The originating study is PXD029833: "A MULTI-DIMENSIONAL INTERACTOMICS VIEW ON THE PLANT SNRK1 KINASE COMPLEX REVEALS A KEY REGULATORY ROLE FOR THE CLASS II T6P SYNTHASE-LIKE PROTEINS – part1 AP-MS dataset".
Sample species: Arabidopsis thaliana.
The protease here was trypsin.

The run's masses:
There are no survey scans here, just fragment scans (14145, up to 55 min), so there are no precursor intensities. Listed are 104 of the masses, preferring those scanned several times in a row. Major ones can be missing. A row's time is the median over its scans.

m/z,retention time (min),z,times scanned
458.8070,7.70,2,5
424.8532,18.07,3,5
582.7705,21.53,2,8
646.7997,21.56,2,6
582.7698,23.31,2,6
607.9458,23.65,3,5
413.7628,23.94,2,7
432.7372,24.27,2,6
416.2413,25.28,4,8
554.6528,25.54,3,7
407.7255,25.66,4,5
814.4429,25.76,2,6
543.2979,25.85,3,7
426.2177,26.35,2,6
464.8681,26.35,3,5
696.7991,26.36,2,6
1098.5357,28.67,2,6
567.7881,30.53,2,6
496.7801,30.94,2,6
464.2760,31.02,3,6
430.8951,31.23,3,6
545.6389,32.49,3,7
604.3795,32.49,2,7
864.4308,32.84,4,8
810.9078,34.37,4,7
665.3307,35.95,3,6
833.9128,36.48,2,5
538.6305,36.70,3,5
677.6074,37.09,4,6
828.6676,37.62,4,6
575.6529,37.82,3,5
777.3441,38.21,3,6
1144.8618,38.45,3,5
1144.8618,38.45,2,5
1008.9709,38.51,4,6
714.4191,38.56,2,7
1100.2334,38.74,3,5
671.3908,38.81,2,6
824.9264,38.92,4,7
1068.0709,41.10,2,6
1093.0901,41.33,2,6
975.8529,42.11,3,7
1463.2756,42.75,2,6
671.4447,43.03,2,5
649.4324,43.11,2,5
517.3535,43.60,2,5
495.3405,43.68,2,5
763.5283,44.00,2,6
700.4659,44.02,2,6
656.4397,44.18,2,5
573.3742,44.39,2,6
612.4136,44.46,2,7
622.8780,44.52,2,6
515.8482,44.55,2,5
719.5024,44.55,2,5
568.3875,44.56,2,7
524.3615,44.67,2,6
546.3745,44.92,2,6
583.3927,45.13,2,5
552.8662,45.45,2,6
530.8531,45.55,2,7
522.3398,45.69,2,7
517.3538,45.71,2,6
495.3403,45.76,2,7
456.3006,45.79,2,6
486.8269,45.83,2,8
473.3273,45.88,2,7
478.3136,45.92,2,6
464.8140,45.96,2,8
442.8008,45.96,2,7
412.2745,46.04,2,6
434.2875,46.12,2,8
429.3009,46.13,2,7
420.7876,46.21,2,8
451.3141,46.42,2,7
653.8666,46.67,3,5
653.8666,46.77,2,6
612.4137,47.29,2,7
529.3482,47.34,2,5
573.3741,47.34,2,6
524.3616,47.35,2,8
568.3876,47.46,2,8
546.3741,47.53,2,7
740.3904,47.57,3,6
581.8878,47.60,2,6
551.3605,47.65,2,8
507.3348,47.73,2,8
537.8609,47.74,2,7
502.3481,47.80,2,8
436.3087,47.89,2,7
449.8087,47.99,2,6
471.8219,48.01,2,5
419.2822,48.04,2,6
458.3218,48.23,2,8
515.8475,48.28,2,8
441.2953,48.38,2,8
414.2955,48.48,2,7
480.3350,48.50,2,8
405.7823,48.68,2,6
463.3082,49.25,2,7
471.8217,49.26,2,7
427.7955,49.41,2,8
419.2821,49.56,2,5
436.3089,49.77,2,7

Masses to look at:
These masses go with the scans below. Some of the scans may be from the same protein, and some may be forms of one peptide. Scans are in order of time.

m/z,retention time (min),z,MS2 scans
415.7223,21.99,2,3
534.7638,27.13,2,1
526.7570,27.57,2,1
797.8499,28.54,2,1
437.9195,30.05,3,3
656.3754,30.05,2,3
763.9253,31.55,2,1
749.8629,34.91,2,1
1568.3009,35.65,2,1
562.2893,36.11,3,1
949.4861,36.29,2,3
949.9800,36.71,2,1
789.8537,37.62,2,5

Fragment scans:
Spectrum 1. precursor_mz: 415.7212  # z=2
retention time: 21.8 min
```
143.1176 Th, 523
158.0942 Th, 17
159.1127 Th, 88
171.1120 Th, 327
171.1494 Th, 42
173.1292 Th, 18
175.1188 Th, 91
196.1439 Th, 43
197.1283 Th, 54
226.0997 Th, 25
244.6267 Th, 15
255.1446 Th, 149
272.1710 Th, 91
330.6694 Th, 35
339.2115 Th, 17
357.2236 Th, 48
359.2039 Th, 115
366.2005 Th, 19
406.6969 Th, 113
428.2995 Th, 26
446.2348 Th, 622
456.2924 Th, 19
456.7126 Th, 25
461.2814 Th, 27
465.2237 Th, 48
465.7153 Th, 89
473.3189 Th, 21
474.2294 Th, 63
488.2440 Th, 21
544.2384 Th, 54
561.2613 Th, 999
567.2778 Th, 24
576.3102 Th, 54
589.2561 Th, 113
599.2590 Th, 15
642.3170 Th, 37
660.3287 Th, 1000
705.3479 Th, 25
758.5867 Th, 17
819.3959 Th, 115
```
Ranked matches: {"AVVDSSPR": "99%"}
Identified fragments:
```
143.1176 Th, 523 a2
158.0942 Th, 17 y1-NH3
159.1127 Th, 88 ?
171.1120 Th, 327 b2
171.1494 Th, 42 ?
173.1292 Th, 18 ?
175.1188 Th, 91 y1
196.1439 Th, 43 ?
197.1283 Th, 54 ?
226.0997 Th, 25 ?
244.6267 Th, 15 ?
255.1446 Th, 149 y2-NH3
272.1710 Th, 91 y2
330.6694 Th, 35 y6++
339.2115 Th, 17 ?
357.2236 Th, 48 ?
359.2039 Th, 115 y3
366.2005 Th, 19 ?
406.6969 Th, 113 ?
428.2995 Th, 26 ?
446.2348 Th, 622 y4
456.2924 Th, 19 ?
456.7126 Th, 25 ?
461.2814 Th, 27 ?
465.2237 Th, 48 ?
465.7153 Th, 89 ?
473.3189 Th, 21 ?
474.2294 Th, 63 ?
488.2440 Th, 21 ?
544.2384 Th, 54 y5-NH3
561.2613 Th, 999 y5
567.2778 Th, 24 ?
576.3102 Th, 54 ?
589.2561 Th, 113 ?
599.2590 Th, 15 ?
642.3170 Th, 37 y6-H2O
660.3287 Th, 1000 y6
705.3479 Th, 25 ?
758.5867 Th, 17 ?
819.3959 Th, 115 ?
```

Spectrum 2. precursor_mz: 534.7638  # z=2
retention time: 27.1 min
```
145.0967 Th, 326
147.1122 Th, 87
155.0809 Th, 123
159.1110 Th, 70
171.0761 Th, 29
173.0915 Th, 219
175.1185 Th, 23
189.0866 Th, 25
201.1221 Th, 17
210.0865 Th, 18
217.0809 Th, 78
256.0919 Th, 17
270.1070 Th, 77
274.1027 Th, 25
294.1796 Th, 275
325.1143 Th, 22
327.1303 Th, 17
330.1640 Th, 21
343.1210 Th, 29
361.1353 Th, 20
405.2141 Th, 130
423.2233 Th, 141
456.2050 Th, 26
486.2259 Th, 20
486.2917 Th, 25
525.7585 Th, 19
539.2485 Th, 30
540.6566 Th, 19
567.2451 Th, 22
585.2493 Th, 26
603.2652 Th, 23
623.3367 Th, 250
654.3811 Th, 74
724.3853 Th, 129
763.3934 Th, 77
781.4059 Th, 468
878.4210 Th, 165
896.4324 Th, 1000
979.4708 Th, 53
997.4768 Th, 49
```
Ranked matches: {"ATDGTSIEFK": "99%"}
Identified fragments:
```
145.0967 Th, 326 a2
147.1122 Th, 87 y1
155.0809 Th, 123 b2-H2O
159.1110 Th, 70 ?
171.0761 Th, 29 internal-TS-H2O
173.0915 Th, 219 b2
175.1185 Th, 23 ?
189.0866 Th, 25 internal-TS
201.1221 Th, 17 internal-SI
210.0865 Th, 18 ?
217.0809 Th, 78 internal-TD
256.0919 Th, 17 internal-TDG-H2O
270.1070 Th, 77 b3-H2O
274.1027 Th, 25 internal-TDG
294.1796 Th, 275 y2
325.1143 Th, 22 ?
327.1303 Th, 17 b4-H2O
330.1640 Th, 21 internal-SIE
343.1210 Th, 29 ?
361.1353 Th, 20 internal-DGTS
405.2141 Th, 130 y3-H2O
423.2233 Th, 141 y3
456.2050 Th, 26 ?
486.2259 Th, 20 ?
486.2917 Th, 25 ?
525.7585 Th, 19 precursor-H2O++
539.2485 Th, 30 ?
540.6566 Th, 19 ?
567.2451 Th, 22 ?
585.2493 Th, 26 ?
603.2652 Th, 23 ?
623.3367 Th, 250 y5
654.3811 Th, 74 ?
724.3853 Th, 129 y6
763.3934 Th, 77 y7-H2O
781.4059 Th, 468 y7
878.4210 Th, 165 y8-H2O
896.4324 Th, 1000 y8
979.4708 Th, 53 y9-H2O
997.4768 Th, 49 y9
```

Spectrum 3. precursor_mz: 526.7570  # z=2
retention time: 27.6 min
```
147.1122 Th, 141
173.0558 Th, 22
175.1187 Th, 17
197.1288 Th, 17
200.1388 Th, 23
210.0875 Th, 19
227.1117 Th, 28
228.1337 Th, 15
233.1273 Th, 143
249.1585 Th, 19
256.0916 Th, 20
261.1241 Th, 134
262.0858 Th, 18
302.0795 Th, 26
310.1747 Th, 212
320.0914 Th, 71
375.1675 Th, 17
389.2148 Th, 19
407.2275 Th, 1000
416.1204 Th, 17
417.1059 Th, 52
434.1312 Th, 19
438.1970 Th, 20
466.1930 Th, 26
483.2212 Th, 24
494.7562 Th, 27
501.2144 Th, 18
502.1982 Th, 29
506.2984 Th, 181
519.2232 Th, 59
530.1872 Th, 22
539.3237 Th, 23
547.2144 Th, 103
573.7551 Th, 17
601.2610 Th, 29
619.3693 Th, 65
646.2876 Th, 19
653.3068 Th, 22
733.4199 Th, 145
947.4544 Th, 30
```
Ranked matches: {"DGM[Oxidation]NLVPYK": "99%"}
Identified fragments:
```
147.1122 Th, 141 y1
173.0558 Th, 22 b2
175.1187 Th, 17 ?
197.1288 Th, 17 internal-VP
200.1388 Th, 23 internal-NL-CO
210.0875 Th, 19 ?
227.1117 Th, 28 ?
228.1337 Th, 15 internal-NL
233.1273 Th, 143 internal-PY-CO
249.1585 Th, 19 ?
256.0916 Th, 20 b3-CH4SO
261.1241 Th, 134 internal-PY
262.0858 Th, 18 internal-M[Oxidation]N
302.0795 Th, 26 b3-H2O
310.1747 Th, 212 y2
320.0914 Th, 71 b3
375.1675 Th, 17 internal-M[Oxidation]NL
389.2148 Th, 19 y3-H2O
407.2275 Th, 1000 y3
416.1204 Th, 17 b4-H2O
417.1059 Th, 52 b4-NH3
434.1312 Th, 19 b4
438.1970 Th, 20 ?
466.1930 Th, 26 ?
483.2212 Th, 24 b5-CH4SO
494.7562 Th, 27 precursor-CH4SO++
501.2144 Th, 18 ?
502.1982 Th, 29 ?
506.2984 Th, 181 y4
519.2232 Th, 59 a5
530.1872 Th, 22 b5-NH3
539.3237 Th, 23 ?
547.2144 Th, 103 b5
573.7551 Th, 17 ?
601.2610 Th, 29 ?
619.3693 Th, 65 y5
646.2876 Th, 19 b6
653.3068 Th, 22 ?
733.4199 Th, 145 y6
947.4544 Th, 30 ?
```

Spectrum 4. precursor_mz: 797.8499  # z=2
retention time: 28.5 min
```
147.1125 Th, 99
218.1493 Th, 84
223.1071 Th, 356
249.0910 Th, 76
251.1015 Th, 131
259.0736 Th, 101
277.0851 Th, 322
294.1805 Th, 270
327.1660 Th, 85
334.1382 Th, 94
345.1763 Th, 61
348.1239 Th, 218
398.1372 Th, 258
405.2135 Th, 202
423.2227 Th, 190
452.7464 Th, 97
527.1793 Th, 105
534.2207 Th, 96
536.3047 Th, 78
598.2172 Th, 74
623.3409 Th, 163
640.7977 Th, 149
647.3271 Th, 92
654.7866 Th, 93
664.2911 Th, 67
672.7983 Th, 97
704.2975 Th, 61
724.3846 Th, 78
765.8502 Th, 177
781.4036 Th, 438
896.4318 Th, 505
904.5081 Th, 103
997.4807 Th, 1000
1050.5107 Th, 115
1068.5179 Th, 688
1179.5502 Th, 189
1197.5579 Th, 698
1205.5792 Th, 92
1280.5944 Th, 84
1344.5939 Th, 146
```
Relative to scan 2, this peptide measures about 526.17 Da heavier. Shared peaks include that scan's y1, y2, y3, y5, y6, y7, y8 and y9.
Ranked matches: {"SYM[Oxidation]EATDGTSIEFK": "99%"}
Identified fragments:
```
147.1125 Th, 99 y1
218.1493 Th, 84 ?
223.1071 Th, 356 a2
249.0910 Th, 76 internal-M[Oxidation]E-CO
251.1015 Th, 131 b2
259.0736 Th, 101 internal-M[Oxidation]E-H2O
277.0851 Th, 322 internal-M[Oxidation]E
294.1805 Th, 270 y2
327.1660 Th, 85 ?
334.1382 Th, 94 b3-CH4SO
345.1763 Th, 61 ?
348.1239 Th, 218 internal-M[Oxidation]EA
398.1372 Th, 258 b3
405.2135 Th, 202 y3-H2O
423.2227 Th, 190 y3
452.7464 Th, 97 ?
527.1793 Th, 105 b4
534.2207 Th, 96 b5-CH4SO
536.3047 Th, 78 y4
598.2172 Th, 74 b5
623.3409 Th, 163 y5
640.7977 Th, 149 y12-CH4SO++
647.3271 Th, 92 ?
654.7866 Th, 93 ?
664.2911 Th, 67 y12-NH3++
672.7983 Th, 97 y12++
704.2975 Th, 61 ?
724.3846 Th, 78 y6
765.8502 Th, 177 precursor-CH4SO++
781.4036 Th, 438 y7
896.4318 Th, 505 y8
904.5081 Th, 103 ?
997.4807 Th, 1000 y9
1050.5107 Th, 115 y10-H2O
1068.5179 Th, 688 y10
1179.5502 Th, 189 y11-H2O
1197.5579 Th, 698 y11
1205.5792 Th, 92 ?
1280.5944 Th, 84 y12-CH4SO
1344.5939 Th, 146 y12
```

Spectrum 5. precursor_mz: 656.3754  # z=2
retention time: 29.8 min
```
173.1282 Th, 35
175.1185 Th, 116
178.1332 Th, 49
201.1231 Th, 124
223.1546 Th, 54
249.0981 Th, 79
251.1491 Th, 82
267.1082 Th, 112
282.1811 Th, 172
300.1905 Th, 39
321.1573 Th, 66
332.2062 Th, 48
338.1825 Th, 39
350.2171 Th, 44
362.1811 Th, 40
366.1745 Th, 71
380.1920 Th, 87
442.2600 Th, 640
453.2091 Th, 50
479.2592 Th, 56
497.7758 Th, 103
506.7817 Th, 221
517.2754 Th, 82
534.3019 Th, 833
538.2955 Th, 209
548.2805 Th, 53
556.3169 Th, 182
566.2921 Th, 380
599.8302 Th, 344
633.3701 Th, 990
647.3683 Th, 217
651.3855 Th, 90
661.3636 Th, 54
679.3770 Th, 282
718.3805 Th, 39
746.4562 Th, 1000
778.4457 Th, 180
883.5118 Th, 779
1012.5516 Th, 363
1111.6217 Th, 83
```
Ranked matches: {"LSVEHIVPVYR": "99%"}
Identified fragments:
```
173.1282 Th, 35 a2
175.1185 Th, 116 y1
178.1332 Th, 49 ?
201.1231 Th, 124 b2
223.1546 Th, 54 internal-HI-CO
249.0981 Th, 79 internal-EH-H2O
251.1491 Th, 82 internal-HI
267.1082 Th, 112 internal-EH
282.1811 Th, 172 b3-H2O
300.1905 Th, 39 b3
321.1573 Th, 66 y2-NH3
332.2062 Th, 48 ?
338.1825 Th, 39 y2
350.2171 Th, 44 internal-HIV
362.1811 Th, 40 internal-EHI-H2O
366.1745 Th, 71 internal-VEH
380.1920 Th, 87 internal-EHI
442.2600 Th, 640 y7++
453.2091 Th, 50 internal-SVEH
479.2592 Th, 56 internal-VEHI
497.7758 Th, 103 y8-H2O++
506.7817 Th, 221 y8++
517.2754 Th, 82 y4-NH3
534.3019 Th, 833 y4
538.2955 Th, 209 a5
548.2805 Th, 53 b5-H2O
556.3169 Th, 182 y9++
566.2921 Th, 380 b5
599.8302 Th, 344 y10++
633.3701 Th, 990 y5
647.3683 Th, 217 precursor-H2O++
651.3855 Th, 90 a6
661.3636 Th, 54 b6-H2O
679.3770 Th, 282 b6
718.3805 Th, 39 ?
746.4562 Th, 1000 y6
778.4457 Th, 180 b7
883.5118 Th, 779 y7
1012.5516 Th, 363 y8
1111.6217 Th, 83 y9
```

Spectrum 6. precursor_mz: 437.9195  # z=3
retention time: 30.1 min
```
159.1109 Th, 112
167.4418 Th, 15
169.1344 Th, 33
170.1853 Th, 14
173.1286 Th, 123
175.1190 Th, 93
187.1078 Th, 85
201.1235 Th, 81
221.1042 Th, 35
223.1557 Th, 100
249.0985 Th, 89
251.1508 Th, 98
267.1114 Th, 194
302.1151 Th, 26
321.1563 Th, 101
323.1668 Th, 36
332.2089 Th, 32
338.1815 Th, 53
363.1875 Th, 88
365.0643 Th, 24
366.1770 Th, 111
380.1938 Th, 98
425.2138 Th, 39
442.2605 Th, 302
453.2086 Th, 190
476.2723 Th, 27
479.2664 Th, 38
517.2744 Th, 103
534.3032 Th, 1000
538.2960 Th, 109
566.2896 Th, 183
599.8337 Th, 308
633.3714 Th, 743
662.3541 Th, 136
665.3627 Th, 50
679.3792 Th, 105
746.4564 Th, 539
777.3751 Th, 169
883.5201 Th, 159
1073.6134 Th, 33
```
The same neutral mass as scan 5, in a different charge state and at about the same time. Recurring here: scan 5's y1, y2, y4, y5, y6, y7, y7++ and y10++.
Ranked matches: {"LSVEHIVPVYR": "99%"}
Identified fragments:
```
159.1109 Th, 112 ?
167.4418 Th, 15 ?
169.1344 Th, 33 ?
170.1853 Th, 14 ?
173.1286 Th, 123 a2
175.1190 Th, 93 y1
187.1078 Th, 85 internal-SV
201.1235 Th, 81 b2
221.1042 Th, 35 ?
223.1557 Th, 100 internal-HI-CO
249.0985 Th, 89 internal-EH-H2O
251.1508 Th, 98 internal-HI
267.1114 Th, 194 internal-EH
302.1151 Th, 26 ?
321.1563 Th, 101 y2-NH3
323.1668 Th, 36 ?
332.2089 Th, 32 ?
338.1815 Th, 53 y2
363.1875 Th, 88 ?
365.0643 Th, 24 ?
366.1770 Th, 111 internal-VEH
380.1938 Th, 98 internal-EHI
425.2138 Th, 39 ?
442.2605 Th, 302 y7++
453.2086 Th, 190 internal-SVEH
476.2723 Th, 27 ?
479.2664 Th, 38 ?
517.2744 Th, 103 y4-NH3
534.3032 Th, 1000 y4
538.2960 Th, 109 a5
566.2896 Th, 183 b5
599.8337 Th, 308 y10++
633.3714 Th, 743 y5
662.3541 Th, 136 ?
665.3627 Th, 50 ?
679.3792 Th, 105 b6
746.4564 Th, 539 y6
777.3751 Th, 169 ?
883.5201 Th, 159 y7
1073.6134 Th, 33 ?
```

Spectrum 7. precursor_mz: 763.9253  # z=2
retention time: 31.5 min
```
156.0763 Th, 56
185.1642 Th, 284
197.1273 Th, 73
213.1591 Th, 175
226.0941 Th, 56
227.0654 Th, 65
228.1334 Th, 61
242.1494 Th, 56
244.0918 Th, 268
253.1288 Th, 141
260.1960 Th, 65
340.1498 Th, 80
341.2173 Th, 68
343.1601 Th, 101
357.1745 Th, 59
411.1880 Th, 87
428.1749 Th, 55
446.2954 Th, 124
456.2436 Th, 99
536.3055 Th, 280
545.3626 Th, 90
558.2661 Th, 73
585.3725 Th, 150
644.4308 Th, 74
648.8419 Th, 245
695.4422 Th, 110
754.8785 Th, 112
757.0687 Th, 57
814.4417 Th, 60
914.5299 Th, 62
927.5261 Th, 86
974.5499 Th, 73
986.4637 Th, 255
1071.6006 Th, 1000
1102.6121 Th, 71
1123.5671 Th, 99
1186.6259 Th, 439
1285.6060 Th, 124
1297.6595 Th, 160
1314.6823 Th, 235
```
Ranked matches: {"IVQDPSNEVVSVLK": "99%"}
Identified fragments:
```
156.0763 Th, 56 ?
185.1642 Th, 284 a2
197.1273 Th, 73 ?
213.1591 Th, 175 b2
226.0941 Th, 56 ?
227.0654 Th, 65 ?
228.1334 Th, 61 internal-VQ
242.1494 Th, 56 ?
244.0918 Th, 268 internal-QD
253.1288 Th, 141 ?
260.1960 Th, 65 y2
340.1498 Th, 80 ?
341.2173 Th, 68 b3
343.1601 Th, 101 internal-VQD
357.1745 Th, 59 ?
411.1880 Th, 87 ?
428.1749 Th, 55 internal-QDPS
446.2954 Th, 124 y4
456.2436 Th, 99 b4
536.3055 Th, 280 y10++
545.3626 Th, 90 y5
558.2661 Th, 73 ?
585.3725 Th, 150 ?
644.4308 Th, 74 y6
648.8419 Th, 245 y12-H2O++
695.4422 Th, 110 ?
754.8785 Th, 112 ?
757.0687 Th, 57 ?
814.4417 Th, 60 ?
914.5299 Th, 62 ?
927.5261 Th, 86 ?
974.5499 Th, 73 y9
986.4637 Th, 255 ?
1071.6006 Th, 1000 y10
1102.6121 Th, 71 ?
1123.5671 Th, 99 ?
1186.6259 Th, 439 y11
1285.6060 Th, 124 ?
1297.6595 Th, 160 y12-NH3
1314.6823 Th, 235 y12
```

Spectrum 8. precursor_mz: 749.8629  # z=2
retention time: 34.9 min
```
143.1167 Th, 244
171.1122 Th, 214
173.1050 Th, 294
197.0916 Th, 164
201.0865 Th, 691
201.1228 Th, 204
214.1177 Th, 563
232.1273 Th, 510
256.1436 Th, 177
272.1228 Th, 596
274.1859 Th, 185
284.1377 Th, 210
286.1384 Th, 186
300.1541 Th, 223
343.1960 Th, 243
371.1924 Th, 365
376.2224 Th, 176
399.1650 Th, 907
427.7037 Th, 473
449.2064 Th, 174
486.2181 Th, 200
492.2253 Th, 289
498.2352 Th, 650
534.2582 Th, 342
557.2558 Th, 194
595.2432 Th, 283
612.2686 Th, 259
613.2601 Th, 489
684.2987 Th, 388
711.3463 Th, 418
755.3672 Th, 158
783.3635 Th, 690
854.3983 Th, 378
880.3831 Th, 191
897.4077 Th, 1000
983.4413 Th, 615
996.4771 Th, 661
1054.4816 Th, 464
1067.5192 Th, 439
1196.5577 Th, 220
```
Ranked matches: {"VNPWDVDAVAEAVN": "99%"}
Identified fragments:
```
143.1167 Th, 244 ?
171.1122 Th, 214 ?
173.1050 Th, 294 ?
197.0916 Th, 164 b2-NH3
201.0865 Th, 691 ?
201.1228 Th, 204 ?
214.1177 Th, 563 b2
232.1273 Th, 510 y2
256.1436 Th, 177 ?
272.1228 Th, 596 internal-AEA
274.1859 Th, 185 ?
284.1377 Th, 210 ?
286.1384 Th, 186 y3-NH3
300.1541 Th, 223 internal-VAE
343.1960 Th, 243 ?
371.1924 Th, 365 internal-AVAE
376.2224 Th, 176 ?
399.1650 Th, 907 internal-PWD
427.7037 Th, 473 ?
449.2064 Th, 174 ?
486.2181 Th, 200 y5-NH3
492.2253 Th, 289 ?
498.2352 Th, 650 internal-PWDV
534.2582 Th, 342 ?
557.2558 Th, 194 ?
595.2432 Th, 283 b5-NH3
612.2686 Th, 259 b5
613.2601 Th, 489 internal-PWDVD
684.2987 Th, 388 internal-PWDVDA
711.3463 Th, 418 b6
755.3672 Th, 158 ?
783.3635 Th, 690 ?
854.3983 Th, 378 ?
880.3831 Th, 191 b8-NH3
897.4077 Th, 1000 b8
983.4413 Th, 615 ?
996.4771 Th, 661 b9
1054.4816 Th, 464 ?
1067.5192 Th, 439 b10
1196.5577 Th, 220 b11
```

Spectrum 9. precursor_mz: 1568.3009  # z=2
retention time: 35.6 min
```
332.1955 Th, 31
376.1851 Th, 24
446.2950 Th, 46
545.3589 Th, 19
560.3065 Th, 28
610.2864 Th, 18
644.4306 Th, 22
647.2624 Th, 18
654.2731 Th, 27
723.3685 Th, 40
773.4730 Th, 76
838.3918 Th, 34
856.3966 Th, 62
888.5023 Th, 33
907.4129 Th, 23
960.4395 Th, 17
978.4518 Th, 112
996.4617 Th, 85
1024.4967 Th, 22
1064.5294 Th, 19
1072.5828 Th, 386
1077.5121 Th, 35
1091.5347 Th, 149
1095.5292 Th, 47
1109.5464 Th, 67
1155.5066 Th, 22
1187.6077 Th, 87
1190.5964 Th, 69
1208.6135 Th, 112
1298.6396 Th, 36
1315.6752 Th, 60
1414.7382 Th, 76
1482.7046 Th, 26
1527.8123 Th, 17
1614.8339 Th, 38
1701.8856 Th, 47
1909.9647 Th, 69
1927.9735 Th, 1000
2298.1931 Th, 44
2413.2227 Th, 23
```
Against scan 7, the neutral mass is about 1608.75 Da heavier. The peaks in common include scan 7's y4, y5 and y6.
Ranked matches: {"AIFLDYDGTLVPESSIVQDPSN[Deamidated]EVVSVLK": "99%"}
Identified fragments:
```
332.1955 Th, 31 b3
376.1851 Th, 24 internal-FLD
446.2950 Th, 46 y4
545.3589 Th, 19 y5
560.3065 Th, 28 b5
610.2864 Th, 18 ?
644.4306 Th, 22 y6
647.2624 Th, 18 ?
654.2731 Th, 27 ?
723.3685 Th, 40 b6
773.4730 Th, 76 y7
838.3918 Th, 34 b7
856.3966 Th, 62 ?
888.5023 Th, 33 y8
907.4129 Th, 23 ?
960.4395 Th, 17 ?
978.4518 Th, 112 b9-H2O
996.4617 Th, 85 b9
1024.4967 Th, 22 ?
1064.5294 Th, 19 ?
1072.5828 Th, 386 y10
1077.5121 Th, 35 ?
1091.5347 Th, 149 b10-H2O
1095.5292 Th, 47 ?
1109.5464 Th, 67 b10
1155.5066 Th, 22 ?
1187.6077 Th, 87 y11
1190.5964 Th, 69 b11-H2O
1208.6135 Th, 112 b11
1298.6396 Th, 36 y12-NH3
1315.6752 Th, 60 y12
1414.7382 Th, 76 y13
1482.7046 Th, 26 ?
1527.8123 Th, 17 y14
1614.8339 Th, 38 ?
1701.8856 Th, 47 y16
1909.9647 Th, 69 y18-H2O
1927.9735 Th, 1000 y18
2298.1931 Th, 44 y22
2413.2227 Th, 23 y23
```

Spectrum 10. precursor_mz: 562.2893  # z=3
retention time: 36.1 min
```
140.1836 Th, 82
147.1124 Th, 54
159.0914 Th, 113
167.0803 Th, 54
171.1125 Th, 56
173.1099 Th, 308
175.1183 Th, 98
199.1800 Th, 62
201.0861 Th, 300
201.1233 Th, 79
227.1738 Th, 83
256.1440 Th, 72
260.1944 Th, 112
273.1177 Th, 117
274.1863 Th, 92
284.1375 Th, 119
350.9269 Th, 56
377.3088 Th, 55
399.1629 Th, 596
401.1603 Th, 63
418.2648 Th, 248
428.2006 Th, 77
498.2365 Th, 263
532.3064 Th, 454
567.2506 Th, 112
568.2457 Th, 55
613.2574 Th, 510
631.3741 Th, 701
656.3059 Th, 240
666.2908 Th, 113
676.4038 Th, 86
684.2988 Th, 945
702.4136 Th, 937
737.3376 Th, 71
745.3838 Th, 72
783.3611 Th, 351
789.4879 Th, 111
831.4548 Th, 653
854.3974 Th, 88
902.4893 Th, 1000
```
Ranked matches: {"PWDVDAVAEAVNSALK": "99%"}
Identified fragments:
```
140.1836 Th, 82 ?
147.1124 Th, 54 y1
159.0914 Th, 113 imm. W
167.0803 Th, 54 ?
171.1125 Th, 56 internal-AV
173.1099 Th, 308 ?
175.1183 Th, 98 ?
199.1800 Th, 62 ?
201.0861 Th, 300 internal-AE
201.1233 Th, 79 y4-NH3++
227.1738 Th, 83 ?
256.1440 Th, 72 a2
260.1944 Th, 112 y2
273.1177 Th, 117 internal-NSA
274.1863 Th, 92 ?
284.1375 Th, 119 b2
350.9269 Th, 56 ?
377.3088 Th, 55 ?
399.1629 Th, 596 b3
401.1603 Th, 63 ?
418.2648 Th, 248 y4
428.2006 Th, 77 ?
498.2365 Th, 263 b4
532.3064 Th, 454 y5
567.2506 Th, 112 ?
568.2457 Th, 55 ?
613.2574 Th, 510 b5
631.3741 Th, 701 y6
656.3059 Th, 240 ?
666.2908 Th, 113 b6-H2O
676.4038 Th, 86 ?
684.2988 Th, 945 b6
702.4136 Th, 937 y7
737.3376 Th, 71 ?
745.3838 Th, 72 ?
783.3611 Th, 351 b7
789.4879 Th, 111 ?
831.4548 Th, 653 y8
854.3974 Th, 88 b8
902.4893 Th, 1000 y9
```

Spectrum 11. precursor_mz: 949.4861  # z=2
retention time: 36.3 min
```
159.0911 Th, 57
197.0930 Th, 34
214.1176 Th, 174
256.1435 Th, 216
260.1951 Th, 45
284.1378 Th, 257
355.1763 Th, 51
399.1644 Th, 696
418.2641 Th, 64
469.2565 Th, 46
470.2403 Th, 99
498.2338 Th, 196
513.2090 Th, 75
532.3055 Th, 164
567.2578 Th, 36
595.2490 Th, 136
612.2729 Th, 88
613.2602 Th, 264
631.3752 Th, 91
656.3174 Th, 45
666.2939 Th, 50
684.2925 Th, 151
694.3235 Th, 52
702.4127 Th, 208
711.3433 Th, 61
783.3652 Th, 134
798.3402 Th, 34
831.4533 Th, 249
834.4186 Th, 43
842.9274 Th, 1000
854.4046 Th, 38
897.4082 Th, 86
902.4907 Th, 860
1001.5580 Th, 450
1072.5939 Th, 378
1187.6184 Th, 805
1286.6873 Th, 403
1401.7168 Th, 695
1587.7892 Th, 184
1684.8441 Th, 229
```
Compared with scan 10, the neutral mass is about 213.11 Da heavier. Shared peaks include scan 10's y2, y4, y5, y6, y7, y8 and y9. Shifted by that mass: that scan's b3 to 612.27 (b5 here), b4 to 711.34 (b6 here), b6 to 897.41 (b8 here).
Ranked matches: {"VNPWDVDAVAEAVNSALK": "99%"}
Identified fragments:
```
159.0911 Th, 57 imm. W
197.0930 Th, 34 b2-NH3
214.1176 Th, 174 b2
256.1435 Th, 216 internal-PW-CO
260.1951 Th, 45 y2
284.1378 Th, 257 internal-PW
355.1763 Th, 51 ?
399.1644 Th, 696 internal-PWD
418.2641 Th, 64 y4
469.2565 Th, 46 ?
470.2403 Th, 99 ?
498.2338 Th, 196 internal-PWDV
513.2090 Th, 75 internal-NPWD
532.3055 Th, 164 y5
567.2578 Th, 36 ?
595.2490 Th, 136 b5-NH3
612.2729 Th, 88 b5
613.2602 Th, 264 internal-PWDVD
631.3752 Th, 91 y6
656.3174 Th, 45 ?
666.2939 Th, 50 ?
684.2925 Th, 151 internal-PWDVDA
694.3235 Th, 52 ?
702.4127 Th, 208 y7
711.3433 Th, 61 b6
783.3652 Th, 134 ?
798.3402 Th, 34 ?
831.4533 Th, 249 y8
834.4186 Th, 43 y16-NH3++
842.9274 Th, 1000 y16++
854.4046 Th, 38 ?
897.4082 Th, 86 b8
902.4907 Th, 860 y9
1001.5580 Th, 450 y10
1072.5939 Th, 378 y11
1187.6184 Th, 805 y12
1286.6873 Th, 403 y13
1401.7168 Th, 695 y14
1587.7892 Th, 184 y15
1684.8441 Th, 229 y16
```

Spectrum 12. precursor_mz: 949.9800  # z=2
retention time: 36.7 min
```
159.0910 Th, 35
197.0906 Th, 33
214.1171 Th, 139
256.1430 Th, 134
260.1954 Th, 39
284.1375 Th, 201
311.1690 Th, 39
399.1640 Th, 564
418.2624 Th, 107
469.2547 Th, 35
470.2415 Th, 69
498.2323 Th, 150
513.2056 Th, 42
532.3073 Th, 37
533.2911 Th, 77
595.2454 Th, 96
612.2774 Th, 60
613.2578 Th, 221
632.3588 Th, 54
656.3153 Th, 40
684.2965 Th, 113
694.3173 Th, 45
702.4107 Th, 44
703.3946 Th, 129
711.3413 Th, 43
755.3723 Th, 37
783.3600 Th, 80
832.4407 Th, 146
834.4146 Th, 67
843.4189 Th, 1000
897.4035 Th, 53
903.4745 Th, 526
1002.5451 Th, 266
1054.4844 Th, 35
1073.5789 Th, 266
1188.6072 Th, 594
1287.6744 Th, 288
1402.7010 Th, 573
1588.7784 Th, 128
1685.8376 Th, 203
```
Against scan 11, the neutral mass is about 0.99 Da heavier. Shared peaks include that scan's b2, b5, b6, b8, y2 and y4. Moved by the same mass: that scan's y5 to 533.29, y6 to 632.36, y7 to 703.39, y8 to 832.44, y9 to 903.47.
Ranked matches: {"VNPWDVDAVAEAVN[Deamidated]SALK": "98%"}
Identified fragments:
```
159.0910 Th, 35 imm. W
197.0906 Th, 33 b2-NH3
214.1171 Th, 139 b2
256.1430 Th, 134 internal-PW-CO
260.1954 Th, 39 y2
284.1375 Th, 201 internal-PW
311.1690 Th, 39 b3
399.1640 Th, 564 internal-PWD
418.2624 Th, 107 y4
469.2547 Th, 35 ?
470.2415 Th, 69 ?
498.2323 Th, 150 internal-PWDV
513.2056 Th, 42 internal-NPWD
532.3073 Th, 37 ?
533.2911 Th, 77 y5
595.2454 Th, 96 b5-NH3
612.2774 Th, 60 b5
613.2578 Th, 221 internal-PWDVD
632.3588 Th, 54 y6
656.3153 Th, 40 ?
684.2965 Th, 113 internal-PWDVDA
694.3173 Th, 45 b6-NH3
702.4107 Th, 44 ?
703.3946 Th, 129 y7
711.3413 Th, 43 b6
755.3723 Th, 37 ?
783.3600 Th, 80 ?
832.4407 Th, 146 y8
834.4146 Th, 67 y16-H2O++
843.4189 Th, 1000 y16++
897.4035 Th, 53 b8
903.4745 Th, 526 y9
1002.5451 Th, 266 y10
1054.4844 Th, 35 ?
1073.5789 Th, 266 y11
1188.6072 Th, 594 y12
1287.6744 Th, 288 y13
1402.7010 Th, 573 y14
1588.7784 Th, 128 y15
1685.8376 Th, 203 y16
```

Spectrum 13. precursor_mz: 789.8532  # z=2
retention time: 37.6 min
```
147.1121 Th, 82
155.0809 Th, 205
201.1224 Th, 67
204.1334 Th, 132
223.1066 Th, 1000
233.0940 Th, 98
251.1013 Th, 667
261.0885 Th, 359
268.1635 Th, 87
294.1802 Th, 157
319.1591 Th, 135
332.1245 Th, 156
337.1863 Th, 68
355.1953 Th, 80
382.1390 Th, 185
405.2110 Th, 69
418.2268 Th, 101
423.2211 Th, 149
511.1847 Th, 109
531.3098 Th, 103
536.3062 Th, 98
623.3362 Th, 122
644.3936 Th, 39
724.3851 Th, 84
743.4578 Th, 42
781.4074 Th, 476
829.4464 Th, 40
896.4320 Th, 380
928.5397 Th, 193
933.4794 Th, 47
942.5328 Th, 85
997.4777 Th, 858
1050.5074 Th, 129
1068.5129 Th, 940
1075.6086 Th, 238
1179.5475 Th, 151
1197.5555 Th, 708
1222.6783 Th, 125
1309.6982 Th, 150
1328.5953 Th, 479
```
Compared with scan 4, the neutral mass is about 15.99 Da lighter. Recurring here: scan 4's y4, y5, y6, y7, y8, y9, y10 and y11. Moved by the same mass: scan 4's b3 to 382.14, b4 to 511.18, y12 to 1328.60.
Ranked matches: {"SYMEATDGTSIEFK": "99%"}
Identified fragments:
```
147.1121 Th, 82 y1
155.0809 Th, 205 ?
201.1224 Th, 67 internal-SI
204.1334 Th, 132 ?
223.1066 Th, 1000 a2
233.0940 Th, 98 b2-H2O
251.1013 Th, 667 b2
261.0885 Th, 359 internal-ME
268.1635 Th, 87 ?
294.1802 Th, 157 y2
319.1591 Th, 135 ?
332.1245 Th, 156 internal-MEA
337.1863 Th, 68 ?
355.1953 Th, 80 ?
382.1390 Th, 185 b3
405.2110 Th, 69 y3-H2O
418.2268 Th, 101 ?
423.2211 Th, 149 y3
511.1847 Th, 109 b4
531.3098 Th, 103 ?
536.3062 Th, 98 y4
623.3362 Th, 122 y5
644.3936 Th, 39 ?
724.3851 Th, 84 y6
743.4578 Th, 42 ?
781.4074 Th, 476 y7
829.4464 Th, 40 ?
896.4320 Th, 380 y8
928.5397 Th, 193 ?
933.4794 Th, 47 ?
942.5328 Th, 85 ?
997.4777 Th, 858 y9
1050.5074 Th, 129 y10-H2O
1068.5129 Th, 940 y10
1075.6086 Th, 238 ?
1179.5475 Th, 151 y11-H2O
1197.5555 Th, 708 y11
1222.6783 Th, 125 ?
1309.6982 Th, 150 ?
1328.5953 Th, 479 y12
```

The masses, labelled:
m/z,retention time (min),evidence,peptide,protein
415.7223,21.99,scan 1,AVVDSSPR,TPS8
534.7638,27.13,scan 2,ATDGTSIEFK,TPS8
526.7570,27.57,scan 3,DGM[Oxidation]NLVPYK,TPS8 (or a close relative)
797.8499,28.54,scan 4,SYM[Oxidation]EATDGTSIEFK,TPS8
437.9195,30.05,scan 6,LSVEHIVPVYR,TPS8
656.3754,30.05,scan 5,LSVEHIVPVYR,TPS8
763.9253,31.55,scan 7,IVQDPSNEVVSVLK,TPS8
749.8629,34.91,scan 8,VNPWDVDAVAEAVN,TPS8 (or a close relative)
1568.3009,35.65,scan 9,AIFLDYDGTLVPESSIVQDPSN[Deamidated]EVVSVLK,TPS8
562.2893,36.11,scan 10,PWDVDAVAEAVNSALK,TPS8
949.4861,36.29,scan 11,VNPWDVDAVAEAVNSALK,TPS8
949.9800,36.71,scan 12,VNPWDVDAVAEAVN[Deamidated]SALK,TPS8
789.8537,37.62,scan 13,SYMEATDGTSIEFK,TPS8

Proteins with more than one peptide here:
- Scans 1, 2, 3, 4, 5, 6, 7, 8, 9, 10, 11, 12 and 13: 10 peptides of Probable alpha,alpha-trehalose-phosphate synthase [UDP-forming] 8 (TPS8, Q0WUI9). These scans cover residues 439-447, 460-467, 489-506, 572-582, 588-616 and 686-699 of its 856 residues. 2 of the peptides could also come from a close relative.